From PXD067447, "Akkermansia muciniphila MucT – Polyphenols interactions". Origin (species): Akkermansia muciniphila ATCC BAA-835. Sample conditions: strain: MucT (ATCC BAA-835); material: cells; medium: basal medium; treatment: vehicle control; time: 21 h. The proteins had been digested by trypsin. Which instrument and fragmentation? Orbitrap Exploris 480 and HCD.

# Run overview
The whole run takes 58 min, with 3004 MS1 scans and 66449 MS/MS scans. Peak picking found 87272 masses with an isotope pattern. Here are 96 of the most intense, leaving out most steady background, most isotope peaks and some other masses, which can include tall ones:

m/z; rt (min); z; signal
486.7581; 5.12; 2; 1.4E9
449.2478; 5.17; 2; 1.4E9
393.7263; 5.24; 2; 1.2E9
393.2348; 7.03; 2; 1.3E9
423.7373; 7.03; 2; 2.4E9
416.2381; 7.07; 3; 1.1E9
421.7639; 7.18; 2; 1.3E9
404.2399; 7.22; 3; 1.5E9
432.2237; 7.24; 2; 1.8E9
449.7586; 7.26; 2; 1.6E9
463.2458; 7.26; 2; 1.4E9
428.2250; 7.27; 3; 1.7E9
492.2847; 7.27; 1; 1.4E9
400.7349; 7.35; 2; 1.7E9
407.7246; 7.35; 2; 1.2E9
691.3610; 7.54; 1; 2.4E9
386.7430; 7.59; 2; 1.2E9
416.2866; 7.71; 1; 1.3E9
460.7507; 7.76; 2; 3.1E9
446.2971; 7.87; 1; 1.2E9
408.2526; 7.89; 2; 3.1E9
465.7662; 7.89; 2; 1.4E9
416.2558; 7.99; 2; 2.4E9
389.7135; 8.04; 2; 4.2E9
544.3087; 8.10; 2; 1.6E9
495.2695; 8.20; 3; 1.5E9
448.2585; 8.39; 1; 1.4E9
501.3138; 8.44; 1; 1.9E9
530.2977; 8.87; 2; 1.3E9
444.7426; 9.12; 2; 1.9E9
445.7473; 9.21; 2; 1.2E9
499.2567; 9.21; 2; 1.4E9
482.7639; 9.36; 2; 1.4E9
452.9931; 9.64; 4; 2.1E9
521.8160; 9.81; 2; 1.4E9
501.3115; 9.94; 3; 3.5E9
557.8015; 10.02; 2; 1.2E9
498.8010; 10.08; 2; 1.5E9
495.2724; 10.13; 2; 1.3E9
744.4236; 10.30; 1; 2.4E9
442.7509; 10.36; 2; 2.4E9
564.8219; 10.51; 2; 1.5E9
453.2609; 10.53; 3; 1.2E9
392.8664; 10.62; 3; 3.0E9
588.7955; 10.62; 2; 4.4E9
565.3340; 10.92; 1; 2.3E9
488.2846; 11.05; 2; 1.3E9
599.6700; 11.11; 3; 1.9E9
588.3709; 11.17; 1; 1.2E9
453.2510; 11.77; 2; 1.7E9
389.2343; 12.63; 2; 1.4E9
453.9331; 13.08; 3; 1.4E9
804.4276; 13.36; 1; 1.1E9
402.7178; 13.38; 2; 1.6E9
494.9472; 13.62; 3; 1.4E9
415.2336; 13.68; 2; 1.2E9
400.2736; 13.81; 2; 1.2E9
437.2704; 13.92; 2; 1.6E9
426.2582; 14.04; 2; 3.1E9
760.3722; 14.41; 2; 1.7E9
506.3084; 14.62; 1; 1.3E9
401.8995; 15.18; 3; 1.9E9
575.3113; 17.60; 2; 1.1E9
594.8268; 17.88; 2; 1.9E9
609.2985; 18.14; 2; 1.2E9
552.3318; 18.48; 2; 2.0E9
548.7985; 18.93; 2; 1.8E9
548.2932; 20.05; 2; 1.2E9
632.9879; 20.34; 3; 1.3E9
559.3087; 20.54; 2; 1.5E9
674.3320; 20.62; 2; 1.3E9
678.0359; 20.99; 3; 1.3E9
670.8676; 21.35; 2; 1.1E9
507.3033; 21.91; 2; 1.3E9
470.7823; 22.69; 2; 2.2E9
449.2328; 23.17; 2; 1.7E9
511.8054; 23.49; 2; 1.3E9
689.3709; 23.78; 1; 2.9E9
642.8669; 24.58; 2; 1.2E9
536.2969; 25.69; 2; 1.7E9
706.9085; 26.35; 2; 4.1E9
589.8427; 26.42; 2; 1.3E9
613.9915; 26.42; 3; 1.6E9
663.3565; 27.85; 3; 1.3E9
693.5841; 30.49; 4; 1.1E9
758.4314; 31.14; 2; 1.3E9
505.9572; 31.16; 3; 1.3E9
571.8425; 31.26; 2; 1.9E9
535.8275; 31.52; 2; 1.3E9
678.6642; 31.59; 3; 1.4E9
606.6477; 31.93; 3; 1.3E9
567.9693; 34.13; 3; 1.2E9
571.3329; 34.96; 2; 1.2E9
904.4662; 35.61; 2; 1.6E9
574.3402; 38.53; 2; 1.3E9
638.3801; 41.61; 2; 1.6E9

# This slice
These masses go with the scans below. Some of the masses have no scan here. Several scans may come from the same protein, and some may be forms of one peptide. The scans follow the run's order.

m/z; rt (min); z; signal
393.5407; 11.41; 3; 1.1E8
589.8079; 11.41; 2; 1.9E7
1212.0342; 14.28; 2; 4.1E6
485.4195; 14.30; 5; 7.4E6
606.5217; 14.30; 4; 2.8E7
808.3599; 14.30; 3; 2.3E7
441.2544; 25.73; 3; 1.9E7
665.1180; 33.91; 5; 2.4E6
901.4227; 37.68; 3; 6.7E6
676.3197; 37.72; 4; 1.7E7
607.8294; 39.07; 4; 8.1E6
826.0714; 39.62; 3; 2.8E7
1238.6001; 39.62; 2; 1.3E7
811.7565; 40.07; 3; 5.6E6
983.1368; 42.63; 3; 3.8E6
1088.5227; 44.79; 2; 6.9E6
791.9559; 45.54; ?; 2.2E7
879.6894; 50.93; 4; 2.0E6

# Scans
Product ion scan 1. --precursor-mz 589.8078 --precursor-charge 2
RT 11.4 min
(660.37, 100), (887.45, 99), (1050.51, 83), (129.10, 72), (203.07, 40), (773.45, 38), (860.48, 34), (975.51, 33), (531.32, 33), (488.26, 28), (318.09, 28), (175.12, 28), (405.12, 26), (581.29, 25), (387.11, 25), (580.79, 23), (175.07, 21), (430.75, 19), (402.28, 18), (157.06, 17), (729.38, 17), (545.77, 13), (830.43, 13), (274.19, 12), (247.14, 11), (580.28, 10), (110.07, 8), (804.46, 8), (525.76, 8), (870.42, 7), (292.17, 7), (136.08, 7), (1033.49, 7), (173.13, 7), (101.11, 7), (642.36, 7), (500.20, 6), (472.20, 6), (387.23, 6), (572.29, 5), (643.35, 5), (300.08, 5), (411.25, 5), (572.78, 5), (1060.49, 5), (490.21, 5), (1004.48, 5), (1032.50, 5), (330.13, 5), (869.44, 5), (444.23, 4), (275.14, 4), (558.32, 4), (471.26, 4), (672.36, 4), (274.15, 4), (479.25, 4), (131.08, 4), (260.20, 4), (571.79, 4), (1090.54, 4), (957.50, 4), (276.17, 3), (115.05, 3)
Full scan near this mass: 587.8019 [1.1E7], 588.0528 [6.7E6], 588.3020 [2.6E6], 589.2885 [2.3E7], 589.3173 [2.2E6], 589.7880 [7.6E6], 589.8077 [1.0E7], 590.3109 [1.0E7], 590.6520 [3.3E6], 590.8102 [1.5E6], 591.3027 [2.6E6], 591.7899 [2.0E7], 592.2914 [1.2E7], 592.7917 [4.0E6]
Ions assigned: 175.12 y1, 274.19 y2, 411.25 y3, 558.32 y4, 672.36 y5, 729.38 y6, 830.43 y7, 887.45 y8, 444.23 y8++, 1050.51 y9, 525.76 y9++, 292.17 b2, 869.44 y8-H2O, 870.42 y8-NH3, 1032.50 y9-H2O, 1033.49 y9-NH3, 274.15 b2-H2O, 275.14 b2-NH3, 101.11 a1, 581.29 precursor-NH3++, 110.07 imm. H, 136.08 imm. Y
Peptide: KYGTGNFHVR
Conf.: near certain, 99%
Protein: Sulfatase (Amuc_1755, B2UML7)

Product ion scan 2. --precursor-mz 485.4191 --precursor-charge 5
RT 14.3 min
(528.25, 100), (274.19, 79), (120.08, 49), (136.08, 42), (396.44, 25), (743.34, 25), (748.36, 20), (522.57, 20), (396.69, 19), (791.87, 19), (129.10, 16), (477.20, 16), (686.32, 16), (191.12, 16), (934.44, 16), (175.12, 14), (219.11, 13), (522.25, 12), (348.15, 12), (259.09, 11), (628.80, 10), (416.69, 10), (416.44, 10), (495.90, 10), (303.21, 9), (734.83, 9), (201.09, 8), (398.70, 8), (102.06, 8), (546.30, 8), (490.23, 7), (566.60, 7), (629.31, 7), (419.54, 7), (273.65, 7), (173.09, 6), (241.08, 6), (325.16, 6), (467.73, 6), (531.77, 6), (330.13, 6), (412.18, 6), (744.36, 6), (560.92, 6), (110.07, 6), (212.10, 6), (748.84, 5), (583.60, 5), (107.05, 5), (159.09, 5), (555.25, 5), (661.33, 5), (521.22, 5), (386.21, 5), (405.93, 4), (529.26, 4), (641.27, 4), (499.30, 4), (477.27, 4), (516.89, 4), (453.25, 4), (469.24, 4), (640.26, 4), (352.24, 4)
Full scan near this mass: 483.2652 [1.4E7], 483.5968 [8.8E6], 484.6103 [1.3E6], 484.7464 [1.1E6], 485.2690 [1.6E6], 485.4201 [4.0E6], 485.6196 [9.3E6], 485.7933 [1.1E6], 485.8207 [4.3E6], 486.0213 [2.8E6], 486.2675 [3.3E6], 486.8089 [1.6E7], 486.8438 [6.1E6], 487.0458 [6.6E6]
Ions assigned: 175.12 y1, 303.21 y2, 546.30 y4, 273.65 y4++, 661.33 y5, 748.36 y6, 934.44 y7, 467.73 y7++, 531.77 y8++, 628.80 y10++, 419.54 y10+++, 686.32 y11++, 743.34 y12++, 495.90 y12+++, 791.87 y13++, 528.25 y13+++, 219.11 b2, 348.15 b3, 477.20 b4, 640.26 b5, 734.83 y12-NH3++, 191.12 a2, 173.09 internal-AE-CO, 201.09 internal-AE, 212.10 internal-NP, 241.08 internal-EE-H2O, 259.09 internal-EE, 330.13 internal-AEE, 102.06 imm. E, 110.07 imm. H, 120.08 imm. F, 136.08 imm. Y, 159.09 imm. W
Peptide: FAEEYSNPNDGHKWSDNEKR
Conf.: near certain, 99%
Protein: Sulfatase (Amuc_1755, B2UML7)

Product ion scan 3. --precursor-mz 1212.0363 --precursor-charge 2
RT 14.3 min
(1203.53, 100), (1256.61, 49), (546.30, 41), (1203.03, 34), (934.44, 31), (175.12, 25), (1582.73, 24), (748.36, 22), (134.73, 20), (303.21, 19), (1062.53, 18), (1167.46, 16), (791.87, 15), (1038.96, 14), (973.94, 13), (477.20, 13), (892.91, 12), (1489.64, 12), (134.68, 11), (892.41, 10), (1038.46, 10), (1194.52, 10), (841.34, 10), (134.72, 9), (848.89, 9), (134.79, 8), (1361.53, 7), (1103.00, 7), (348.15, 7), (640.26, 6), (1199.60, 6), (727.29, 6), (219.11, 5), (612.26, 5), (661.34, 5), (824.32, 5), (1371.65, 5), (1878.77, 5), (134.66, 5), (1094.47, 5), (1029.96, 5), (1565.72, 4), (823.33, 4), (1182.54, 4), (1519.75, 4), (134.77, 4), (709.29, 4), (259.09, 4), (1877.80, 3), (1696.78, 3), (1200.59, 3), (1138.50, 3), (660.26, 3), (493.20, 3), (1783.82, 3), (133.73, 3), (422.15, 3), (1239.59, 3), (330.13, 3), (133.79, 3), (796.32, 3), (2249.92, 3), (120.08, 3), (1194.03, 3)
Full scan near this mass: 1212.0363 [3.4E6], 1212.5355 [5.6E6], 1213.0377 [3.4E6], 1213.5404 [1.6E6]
Same neutral mass as scan 2, in a different charge state and at about the same time. Recurring here: that scan's b5, y1, y2, y4, y5, y6, y7 and y13++.
Ions assigned: 175.12 y1, 303.21 y2, 546.30 y4, 661.34 y5, 748.36 y6, 934.44 y7, 1062.53 y8, 1199.60 y9, 1256.61 y10, 1371.65 y11, 1582.73 y13, 791.87 y13++, 1696.78 y14, 848.89 y14++, 1783.82 y15, 892.41 y15++, 973.94 y16++, 1038.46 y17++, 1103.00 y18++, 1138.50 y19++, 219.11 b2, 348.15 b3, 477.20 b4, 640.26 b5, 727.29 b6, 841.34 b7, 1167.46 b10, 1361.53 b12, 1489.64 b13, 1239.59 y10-NH3, 1565.72 y13-NH3, 1029.96 y17-NH3++, 1094.47 y18-NH3++, 709.29 b6-H2O, 823.33 b7-H2O, 612.26 a5, 1203.03 precursor-H2O++, 1203.53 precursor-NH3++, 259.09 internal-EE, 330.13 internal-AEE, 422.15 internal-EEY, 120.08 imm. F, 892.91 y15++ iso1, 1038.96 y17++ iso1
Peptide: FAEEYSNPNDGHKWSDNEKR
Conf.: near certain, 99%
Protein: Sulfatase (Amuc_1755, B2UML7)

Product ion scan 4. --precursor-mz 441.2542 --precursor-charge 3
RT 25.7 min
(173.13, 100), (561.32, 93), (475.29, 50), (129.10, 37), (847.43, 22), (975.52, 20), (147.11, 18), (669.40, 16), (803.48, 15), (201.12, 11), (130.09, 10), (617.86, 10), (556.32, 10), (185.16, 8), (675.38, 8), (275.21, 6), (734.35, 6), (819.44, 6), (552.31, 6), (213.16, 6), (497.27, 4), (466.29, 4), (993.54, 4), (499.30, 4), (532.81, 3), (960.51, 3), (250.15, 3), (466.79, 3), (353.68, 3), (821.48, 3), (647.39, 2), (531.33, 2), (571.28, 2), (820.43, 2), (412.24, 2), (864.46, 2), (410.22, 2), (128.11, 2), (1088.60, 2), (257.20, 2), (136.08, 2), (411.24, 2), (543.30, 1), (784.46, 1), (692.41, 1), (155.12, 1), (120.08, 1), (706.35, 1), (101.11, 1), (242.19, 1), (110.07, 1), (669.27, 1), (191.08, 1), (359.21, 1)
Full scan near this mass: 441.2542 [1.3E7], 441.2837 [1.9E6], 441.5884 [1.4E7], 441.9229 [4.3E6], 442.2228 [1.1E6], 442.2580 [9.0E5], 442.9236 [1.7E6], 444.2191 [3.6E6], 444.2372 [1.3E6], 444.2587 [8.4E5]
Ions assigned: 147.11 y1, 275.21 y2, 475.29 y7++, 532.81 y8++, 561.32 y9++, 617.86 y10++, 412.24 y10+++, 201.12 b2, 129.10 y1-H2O, 130.09 y1-NH3, 257.20 y2-H2O, 466.29 y7-H2O++, 466.79 y7-NH3++, 552.31 y9-H2O++, 173.13 a2, 242.19 internal-LK, 101.11 imm. K, 136.08 imm. Y
Peptide: SLGDIREYLKK
Conf.: near certain, 99%
Protein: Sulfatase (Amuc_1755, B2UML7)

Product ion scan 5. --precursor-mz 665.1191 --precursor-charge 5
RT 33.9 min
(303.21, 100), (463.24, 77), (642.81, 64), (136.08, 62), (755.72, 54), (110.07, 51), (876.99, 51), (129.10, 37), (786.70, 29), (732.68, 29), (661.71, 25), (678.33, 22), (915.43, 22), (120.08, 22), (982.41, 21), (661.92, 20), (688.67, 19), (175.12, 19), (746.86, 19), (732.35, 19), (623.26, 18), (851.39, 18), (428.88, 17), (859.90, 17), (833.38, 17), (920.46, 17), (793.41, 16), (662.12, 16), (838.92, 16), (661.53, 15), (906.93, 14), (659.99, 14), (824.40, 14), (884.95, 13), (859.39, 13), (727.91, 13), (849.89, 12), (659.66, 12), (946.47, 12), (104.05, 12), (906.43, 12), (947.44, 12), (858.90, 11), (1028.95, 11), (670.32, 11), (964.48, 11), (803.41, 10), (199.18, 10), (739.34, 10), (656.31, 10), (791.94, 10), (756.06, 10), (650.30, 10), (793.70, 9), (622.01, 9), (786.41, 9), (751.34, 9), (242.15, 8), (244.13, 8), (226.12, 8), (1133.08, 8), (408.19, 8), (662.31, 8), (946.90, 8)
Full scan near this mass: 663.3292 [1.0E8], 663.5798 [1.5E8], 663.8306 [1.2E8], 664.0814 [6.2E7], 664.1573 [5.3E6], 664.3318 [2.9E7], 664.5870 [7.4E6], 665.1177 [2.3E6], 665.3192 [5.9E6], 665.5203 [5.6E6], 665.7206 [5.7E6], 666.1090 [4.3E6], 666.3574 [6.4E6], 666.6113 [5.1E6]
Ions assigned: 175.12 y1, 303.21 y2, 463.24 y7++, 642.81 y10++, 428.88 y10+++, 678.33 y11++, 746.86 y12++, 803.41 y13++, 838.92 y14++, 920.46 y15++, 659.66 y16+++, 688.67 y17+++, 732.35 y18+++, 786.70 y19+++, 824.40 y20+++, 851.39 b7, 964.48 b8, 858.90 b14++, 915.43 b15++, 656.31 b16+++, 670.32 b6-H2O, 833.38 b7-H2O, 946.47 b8-H2O, 849.89 b14-H2O++, 906.43 b15-H2O++, 906.93 b15-NH3++, 661.53 precursor-H2O^5, 661.71 precursor-NH3^5, 244.13 internal-DK, 408.19 internal-PFY, 104.05 imm. M, 110.07 imm. H, 120.08 imm. F, 136.08 imm. Y, 661.92 precursor-NH3^5 iso1, 662.12 precursor-NH3^5 iso2, 662.31 precursor-NH3^5 iso3, 732.68 y18+++ iso1, 859.39 b14++ iso1, 859.90 b14++ iso2
Peptide: EADKPFYLYMSHYAIHAPFDMRGYDKR
Conf.: near certain, 99%
Protein: Sulfatase (Amuc_1755, B2UML7)

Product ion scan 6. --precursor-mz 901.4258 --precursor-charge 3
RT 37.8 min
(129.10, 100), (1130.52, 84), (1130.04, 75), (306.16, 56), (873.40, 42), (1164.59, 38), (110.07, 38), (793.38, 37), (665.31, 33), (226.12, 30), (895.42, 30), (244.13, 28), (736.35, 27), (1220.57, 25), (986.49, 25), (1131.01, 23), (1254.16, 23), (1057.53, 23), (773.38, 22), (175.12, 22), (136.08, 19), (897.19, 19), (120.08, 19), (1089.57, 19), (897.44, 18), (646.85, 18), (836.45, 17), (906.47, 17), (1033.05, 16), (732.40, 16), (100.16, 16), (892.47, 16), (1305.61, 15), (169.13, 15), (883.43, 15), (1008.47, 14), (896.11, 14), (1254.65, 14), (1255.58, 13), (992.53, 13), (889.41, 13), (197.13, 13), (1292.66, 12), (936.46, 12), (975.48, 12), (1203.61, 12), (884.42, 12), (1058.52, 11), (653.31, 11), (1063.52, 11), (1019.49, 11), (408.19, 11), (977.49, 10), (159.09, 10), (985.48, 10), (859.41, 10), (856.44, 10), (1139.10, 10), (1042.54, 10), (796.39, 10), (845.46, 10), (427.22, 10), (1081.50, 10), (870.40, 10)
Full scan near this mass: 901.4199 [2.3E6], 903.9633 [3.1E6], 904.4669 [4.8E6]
Ions assigned: 175.12 y1, 306.16 y2, 665.31 y5, 736.35 y6, 873.40 y7, 986.49 y8, 1057.53 y9, 1220.57 y10, 1081.50 y17++, 1130.04 y18++, 1019.49 b17++, 1255.58 b21-H2O++, 895.42 precursor-H2O+++, 110.07 imm. H, 120.08 imm. F, 136.08 imm. Y
Peptide: EADKPFYLYMSHYAIHAPFDMR
Conf.: very likely, 90%
Protein: Sulfatase (Amuc_1755, B2UML7)

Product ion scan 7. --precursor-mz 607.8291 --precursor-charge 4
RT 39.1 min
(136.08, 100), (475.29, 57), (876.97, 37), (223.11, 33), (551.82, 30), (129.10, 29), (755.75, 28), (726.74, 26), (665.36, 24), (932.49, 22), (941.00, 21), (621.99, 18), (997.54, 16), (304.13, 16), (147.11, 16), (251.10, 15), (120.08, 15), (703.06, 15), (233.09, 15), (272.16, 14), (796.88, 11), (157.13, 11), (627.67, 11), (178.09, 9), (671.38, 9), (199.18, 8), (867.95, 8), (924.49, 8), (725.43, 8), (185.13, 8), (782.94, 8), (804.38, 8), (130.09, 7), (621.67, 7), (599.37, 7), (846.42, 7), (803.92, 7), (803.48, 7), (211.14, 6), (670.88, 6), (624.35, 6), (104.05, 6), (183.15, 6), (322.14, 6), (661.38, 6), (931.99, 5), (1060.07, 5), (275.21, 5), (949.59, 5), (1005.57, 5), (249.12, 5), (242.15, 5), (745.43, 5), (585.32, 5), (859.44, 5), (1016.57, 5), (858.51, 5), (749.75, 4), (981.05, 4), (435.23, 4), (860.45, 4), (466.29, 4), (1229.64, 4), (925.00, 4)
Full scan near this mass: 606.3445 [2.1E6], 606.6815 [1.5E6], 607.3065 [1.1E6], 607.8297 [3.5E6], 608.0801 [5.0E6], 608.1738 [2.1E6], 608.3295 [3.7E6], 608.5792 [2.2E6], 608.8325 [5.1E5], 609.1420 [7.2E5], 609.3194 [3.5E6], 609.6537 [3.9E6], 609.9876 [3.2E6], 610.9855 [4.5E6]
Relative to scan 4, this peptide measures about 1106.55 Da heavier. Shared peaks include scan 4's y1, y2 and y7++.
Ions assigned: 147.11 y1, 275.21 y2, 949.59 y7, 475.29 y7++, 661.38 y11++, 725.43 y12++, 782.94 y13++, 876.97 y15++, 941.00 y16++, 627.67 y16+++, 997.54 y17++, 665.36 y17+++, 703.06 y18+++, 726.74 y19+++, 755.75 y20+++, 251.10 b2, 322.14 b3, 435.23 b4, 129.10 y1-H2O, 130.09 y1-NH3, 466.29 y7-H2O++, 931.99 y16-H2O++, 932.49 y16-NH3++, 233.09 b2-H2O, 304.13 b3-H2O, 846.42 b8-H2O, 223.11 a2, 157.13 internal-AL-CO, 185.13 internal-AL, 242.15 internal-IQ, 272.16 internal-SAL, 104.05 imm. M, 136.08 imm. Y
Peptide: YSALIQGMDKSLGDIREYLKK
Conf.: near certain, 99%
Protein: Sulfatase (Amuc_1755, B2UML7)

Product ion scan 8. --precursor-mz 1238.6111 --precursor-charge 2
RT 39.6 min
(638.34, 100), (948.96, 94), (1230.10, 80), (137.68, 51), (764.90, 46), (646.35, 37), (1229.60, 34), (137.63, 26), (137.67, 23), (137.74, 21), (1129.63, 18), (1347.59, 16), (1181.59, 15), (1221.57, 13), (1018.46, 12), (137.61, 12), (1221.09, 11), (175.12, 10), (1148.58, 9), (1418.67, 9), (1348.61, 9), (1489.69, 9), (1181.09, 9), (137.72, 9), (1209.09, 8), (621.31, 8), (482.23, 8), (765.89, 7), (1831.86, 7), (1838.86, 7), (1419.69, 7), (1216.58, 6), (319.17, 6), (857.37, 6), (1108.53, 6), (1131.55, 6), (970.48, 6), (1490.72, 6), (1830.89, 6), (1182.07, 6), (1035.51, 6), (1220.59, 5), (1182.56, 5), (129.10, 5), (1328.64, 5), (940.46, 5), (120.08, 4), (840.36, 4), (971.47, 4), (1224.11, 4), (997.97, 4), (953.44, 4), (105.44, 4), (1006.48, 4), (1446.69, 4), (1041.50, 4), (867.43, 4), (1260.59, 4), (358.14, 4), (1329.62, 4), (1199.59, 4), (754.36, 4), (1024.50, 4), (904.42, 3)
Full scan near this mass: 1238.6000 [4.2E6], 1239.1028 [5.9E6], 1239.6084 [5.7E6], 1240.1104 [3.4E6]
Ions assigned: 175.12 y1, 319.17 y3, 638.34 y5, 1035.51 y10, 1148.58 y11, 867.43 y17++, 948.96 y18++, 1006.48 y19++, 1108.53 y21++, 1182.07 y22++, 857.37 b7, 970.48 b8, 1041.50 b9, 1199.59 b11, 1838.86 b18, 621.31 y5-NH3, 904.42 y8-NH3, 1018.46 y10-NH3, 1131.55 y11-NH3, 1260.59 y12-NH3, 1418.67 y14-NH3, 1489.69 y15-NH3, 940.46 y18-NH3++, 997.97 y19-NH3++, 840.36 b7-NH3, 953.44 b8-NH3, 1182.56 b11-NH3, 1229.60 precursor-H2O++, 1230.10 precursor-NH3++, 120.08 imm. F
Peptide: LFGFDYNIAGTEIGGPADYRGSR
Conf.: very likely, 90%
Protein: Sulfatase (Amuc_1755, B2UML7)

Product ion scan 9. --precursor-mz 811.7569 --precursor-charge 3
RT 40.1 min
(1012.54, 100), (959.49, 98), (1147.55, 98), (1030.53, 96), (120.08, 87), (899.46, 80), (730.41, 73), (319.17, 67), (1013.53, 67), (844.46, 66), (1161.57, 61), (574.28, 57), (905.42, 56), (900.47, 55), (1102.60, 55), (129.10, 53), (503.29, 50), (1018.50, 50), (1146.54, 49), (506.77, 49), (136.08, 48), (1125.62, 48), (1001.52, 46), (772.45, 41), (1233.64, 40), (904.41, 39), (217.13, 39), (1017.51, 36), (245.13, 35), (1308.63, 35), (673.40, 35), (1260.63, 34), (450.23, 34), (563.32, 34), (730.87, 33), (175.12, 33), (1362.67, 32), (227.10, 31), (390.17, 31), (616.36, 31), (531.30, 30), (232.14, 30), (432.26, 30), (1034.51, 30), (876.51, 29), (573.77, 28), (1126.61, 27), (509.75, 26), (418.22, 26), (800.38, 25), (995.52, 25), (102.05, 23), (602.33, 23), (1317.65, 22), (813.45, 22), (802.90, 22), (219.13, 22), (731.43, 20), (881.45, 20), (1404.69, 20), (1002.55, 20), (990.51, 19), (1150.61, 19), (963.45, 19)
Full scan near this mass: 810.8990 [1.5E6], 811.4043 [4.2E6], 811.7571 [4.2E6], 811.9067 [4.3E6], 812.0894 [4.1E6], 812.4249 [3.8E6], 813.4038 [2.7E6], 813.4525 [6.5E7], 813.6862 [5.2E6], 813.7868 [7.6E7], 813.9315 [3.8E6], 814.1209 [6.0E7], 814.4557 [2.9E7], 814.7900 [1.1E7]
Ions assigned: 175.12 y1, 232.14 y2, 319.17 y3, 432.26 y4, 503.29 y5, 673.40 y7, 844.46 y9, 959.49 y10, 1030.53 y11, 1161.57 y12, 1308.63 y13, 800.38 b7, 899.46 b8, 450.23 b8++, 1012.54 b9, 506.77 b9++, 1125.62 b10, 563.32 b10++, 1404.69 y14-NH3, 881.45 b8-H2O, 995.52 b9-NH3, 120.08 imm. F
Peptide: NNLDKNTVIIFMADNGGLAISGR
Conf.: near certain, 99%
Protein: Sulfatase (Amuc_1755, B2UML7)

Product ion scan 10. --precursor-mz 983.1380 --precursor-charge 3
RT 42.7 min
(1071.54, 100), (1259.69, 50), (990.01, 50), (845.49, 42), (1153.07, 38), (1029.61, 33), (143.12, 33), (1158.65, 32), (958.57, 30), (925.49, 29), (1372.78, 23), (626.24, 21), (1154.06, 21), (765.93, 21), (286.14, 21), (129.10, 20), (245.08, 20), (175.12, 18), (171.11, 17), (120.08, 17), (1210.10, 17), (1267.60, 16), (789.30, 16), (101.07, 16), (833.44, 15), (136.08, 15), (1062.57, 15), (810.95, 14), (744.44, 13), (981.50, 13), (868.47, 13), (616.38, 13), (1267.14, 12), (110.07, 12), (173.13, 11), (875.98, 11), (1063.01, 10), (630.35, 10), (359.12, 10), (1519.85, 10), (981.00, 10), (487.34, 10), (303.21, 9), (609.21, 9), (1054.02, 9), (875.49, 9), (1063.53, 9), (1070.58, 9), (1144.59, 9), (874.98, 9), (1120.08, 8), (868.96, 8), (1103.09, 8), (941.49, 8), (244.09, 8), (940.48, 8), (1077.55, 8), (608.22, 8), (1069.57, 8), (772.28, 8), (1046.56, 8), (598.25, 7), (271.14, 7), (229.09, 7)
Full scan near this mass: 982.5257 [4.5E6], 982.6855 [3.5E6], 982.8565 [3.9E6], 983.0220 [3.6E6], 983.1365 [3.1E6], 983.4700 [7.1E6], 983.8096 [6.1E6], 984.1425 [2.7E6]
Ions assigned: 175.12 y1, 303.21 y2, 487.34 y4, 616.38 y5, 744.44 y6, 845.49 y7, 958.57 y8, 1029.61 y9, 1158.65 y10, 1259.69 y11, 630.35 y11++, 1372.78 y12, 1519.85 y13, 810.95 y14++, 868.47 y15++, 925.49 y16++, 990.01 y17++, 1071.54 y18++, 1153.07 y19++, 1210.10 y20++, 171.11 b2, 286.14 b3, 981.00 y17-H2O++, 981.50 y17-NH3++, 626.24 b6-NH3, 789.30 b7-NH3, 143.12 a2, 229.09 internal-NN, 244.09 internal-EN, 245.08 internal-DE, 101.07 imm. Q, 120.08 imm. F, 136.08 imm. Y
Peptide: GLDENNYYENDTFLTEALTQEALKR
Conf.: near certain, 99%
Protein: Sulfatase (Amuc_1755, B2UML7)

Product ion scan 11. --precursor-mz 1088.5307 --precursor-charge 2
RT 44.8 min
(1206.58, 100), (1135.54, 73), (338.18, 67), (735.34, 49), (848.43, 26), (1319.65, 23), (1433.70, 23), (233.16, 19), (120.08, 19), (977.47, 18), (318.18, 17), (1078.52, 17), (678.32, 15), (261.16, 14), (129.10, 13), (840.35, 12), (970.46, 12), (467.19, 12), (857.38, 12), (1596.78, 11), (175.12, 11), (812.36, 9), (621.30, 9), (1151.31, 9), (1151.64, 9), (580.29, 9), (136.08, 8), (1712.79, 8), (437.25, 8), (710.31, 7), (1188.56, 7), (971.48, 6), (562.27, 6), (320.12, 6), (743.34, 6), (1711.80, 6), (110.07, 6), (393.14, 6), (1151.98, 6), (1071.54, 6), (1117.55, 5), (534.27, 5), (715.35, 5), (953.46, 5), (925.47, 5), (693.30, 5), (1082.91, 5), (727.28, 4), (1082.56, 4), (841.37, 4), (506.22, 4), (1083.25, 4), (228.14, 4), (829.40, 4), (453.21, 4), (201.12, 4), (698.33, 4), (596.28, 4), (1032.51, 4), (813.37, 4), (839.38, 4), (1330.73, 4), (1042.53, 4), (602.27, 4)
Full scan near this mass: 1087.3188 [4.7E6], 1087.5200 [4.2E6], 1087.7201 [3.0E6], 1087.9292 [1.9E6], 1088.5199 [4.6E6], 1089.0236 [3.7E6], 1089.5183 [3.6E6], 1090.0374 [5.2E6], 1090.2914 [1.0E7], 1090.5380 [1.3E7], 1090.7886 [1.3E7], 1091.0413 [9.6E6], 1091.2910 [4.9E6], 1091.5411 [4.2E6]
Compared with scan 8, this peptide measures about 300.16 Da lighter. Recurring here: that scan's b7, b8 and y1. Shifted by that mass: that scan's y5 to 338.18 (y2 here), y10 to 735.34 (y7 here), y11 to 848.43 (y8 here).
Ions assigned: 175.12 y1, 338.18 y2, 453.21 y3, 621.30 y5, 678.32 y6, 735.34 y7, 848.43 y8, 977.47 y9, 1078.52 y10, 1135.54 y11, 1206.58 y12, 1319.65 y13, 1433.70 y14, 1596.78 y15, 1711.80 y16, 261.16 b2, 318.18 b3, 743.34 b6, 857.38 b7, 970.46 b8, 1188.56 y12-H2O, 562.27 b5-H2O, 839.38 b7-H2O, 840.35 b7-NH3, 233.16 a2, 715.35 a6, 228.14 internal-NI, 320.12 internal-GFD, 393.14 internal-DYN, 467.19 internal-FGFD, 506.22 internal-DYNI, 120.08 imm. F, 136.08 imm. Y, 1712.79 y16 iso1
Peptide: LFGFDYNIAGTEIGGPADYR
Conf.: very likely, 90%
Protein: Sulfatase (Amuc_1755, B2UML7)

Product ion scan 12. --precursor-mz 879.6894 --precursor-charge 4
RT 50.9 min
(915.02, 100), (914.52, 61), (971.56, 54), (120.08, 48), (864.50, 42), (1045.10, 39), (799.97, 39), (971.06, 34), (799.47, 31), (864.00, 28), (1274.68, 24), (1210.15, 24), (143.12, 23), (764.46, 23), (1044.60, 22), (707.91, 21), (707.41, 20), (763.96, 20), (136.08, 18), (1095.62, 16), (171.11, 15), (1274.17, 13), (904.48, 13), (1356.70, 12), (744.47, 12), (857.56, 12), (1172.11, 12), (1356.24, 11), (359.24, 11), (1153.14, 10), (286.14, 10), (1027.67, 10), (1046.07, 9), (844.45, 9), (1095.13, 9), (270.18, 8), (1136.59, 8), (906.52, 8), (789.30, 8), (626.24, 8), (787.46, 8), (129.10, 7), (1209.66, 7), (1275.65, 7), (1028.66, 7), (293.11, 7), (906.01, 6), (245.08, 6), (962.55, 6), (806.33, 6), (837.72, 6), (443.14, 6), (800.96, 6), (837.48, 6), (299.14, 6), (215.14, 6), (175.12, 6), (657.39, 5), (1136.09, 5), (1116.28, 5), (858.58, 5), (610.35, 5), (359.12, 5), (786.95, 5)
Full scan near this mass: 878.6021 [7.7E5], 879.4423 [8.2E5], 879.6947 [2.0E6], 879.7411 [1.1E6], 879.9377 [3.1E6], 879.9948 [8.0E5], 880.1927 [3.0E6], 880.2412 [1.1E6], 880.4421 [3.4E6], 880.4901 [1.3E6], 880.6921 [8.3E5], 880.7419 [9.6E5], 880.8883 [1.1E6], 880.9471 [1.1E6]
Relative to scan 10, the neutral mass is about 568.34 Da heavier. Recurring here: scan 10's b2, b3 and y1. Moved by the same mass, divided by the ion's charge: that scan's y11++ to 914.52 (y16++ here), y16++ to 1209.66 (y21++ here), y17++ to 1274.17 (y22++ here).
Ions assigned: 175.12 y1, 359.24 y3, 707.41 y12++, 763.96 y13++, 799.47 y14++, 864.00 y15++, 914.52 y16++, 971.06 y17++, 1044.60 y18++, 1209.66 y21++, 1274.17 y22++, 171.11 b2, 286.14 b3, 806.33 b7, 906.01 y16-NH3++, 962.55 y17-NH3++, 626.24 b6-NH3, 789.30 b7-NH3, 143.12 a2, 359.12 internal-DEN, 120.08 imm. F, 136.08 imm. Y, 707.91 y12++ iso1, 764.46 y13++ iso1, 799.97 y14++ iso1, 864.50 y15++ iso1, 915.02 y16++ iso1, 971.56 y17++ iso1, 1045.10 y18++ iso1
Peptide: GLDENNYYENDTFLTEALTQEALKRLDAIR
Conf.: near certain, 99%
Protein: Sulfatase (Amuc_1755, B2UML7)
Looks chimeric with: AVVMLQKEFIDRILATPDDDAFGLLSLRIQK/4 at m/z 879.74, with 270.18 b3, 744.47 y6, 857.56 y7, 1027.67 y9, 1274.68 b11

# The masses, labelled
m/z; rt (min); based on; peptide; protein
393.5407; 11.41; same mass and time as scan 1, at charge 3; KYGTGNFHVR; Sulfatase (B2UML7)
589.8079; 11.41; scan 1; KYGTGNFHVR; Sulfatase (B2UML7)
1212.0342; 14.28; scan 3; FAEEYSNPNDGHKWSDNEKR; Sulfatase (B2UML7)
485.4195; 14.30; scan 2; FAEEYSNPNDGHKWSDNEKR; Sulfatase (B2UML7)
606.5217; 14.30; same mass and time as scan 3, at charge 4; FAEEYSNPNDGHKWSDNEKR; Sulfatase (B2UML7)
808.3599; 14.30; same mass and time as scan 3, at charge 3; FAEEYSNPNDGHKWSDNEKR; Sulfatase (B2UML7)
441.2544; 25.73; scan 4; SLGDIREYLKK; Sulfatase (B2UML7)
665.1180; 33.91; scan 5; EADKPFYLYMSHYAIHAPFDMRGYDKR; Sulfatase (B2UML7)
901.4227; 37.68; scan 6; EADKPFYLYMSHYAIHAPFDMR; Sulfatase (B2UML7)
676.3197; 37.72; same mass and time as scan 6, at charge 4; EADKPFYLYMSHYAIHAPFDMR; Sulfatase (B2UML7)
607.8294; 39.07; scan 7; YSALIQGMDKSLGDIREYLKK; Sulfatase (B2UML7)
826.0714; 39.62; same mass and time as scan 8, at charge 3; LFGFDYNIAGTEIGGPADYRGSR; Sulfatase (B2UML7)
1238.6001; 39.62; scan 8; LFGFDYNIAGTEIGGPADYRGSR; Sulfatase (B2UML7)
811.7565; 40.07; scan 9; NNLDKNTVIIFMADNGGLAISGR; Sulfatase (B2UML7)
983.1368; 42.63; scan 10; GLDENNYYENDTFLTEALTQEALKR; Sulfatase (B2UML7)
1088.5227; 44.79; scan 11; LFGFDYNIAGTEIGGPADYR; Sulfatase (B2UML7)
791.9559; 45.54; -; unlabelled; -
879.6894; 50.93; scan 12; GLDENNYYENDTFLTEALTQEALKRLDAIR; Sulfatase (B2UML7)

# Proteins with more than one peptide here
- Scans 1, 2, 3, 4, 5, 6, 7, 8, 9, 10, 11 and 12: 11 peptides of Sulfatase (Amuc_1755, B2UML7). These scans cover residues 209-271 and 276-366 of its 562 residues.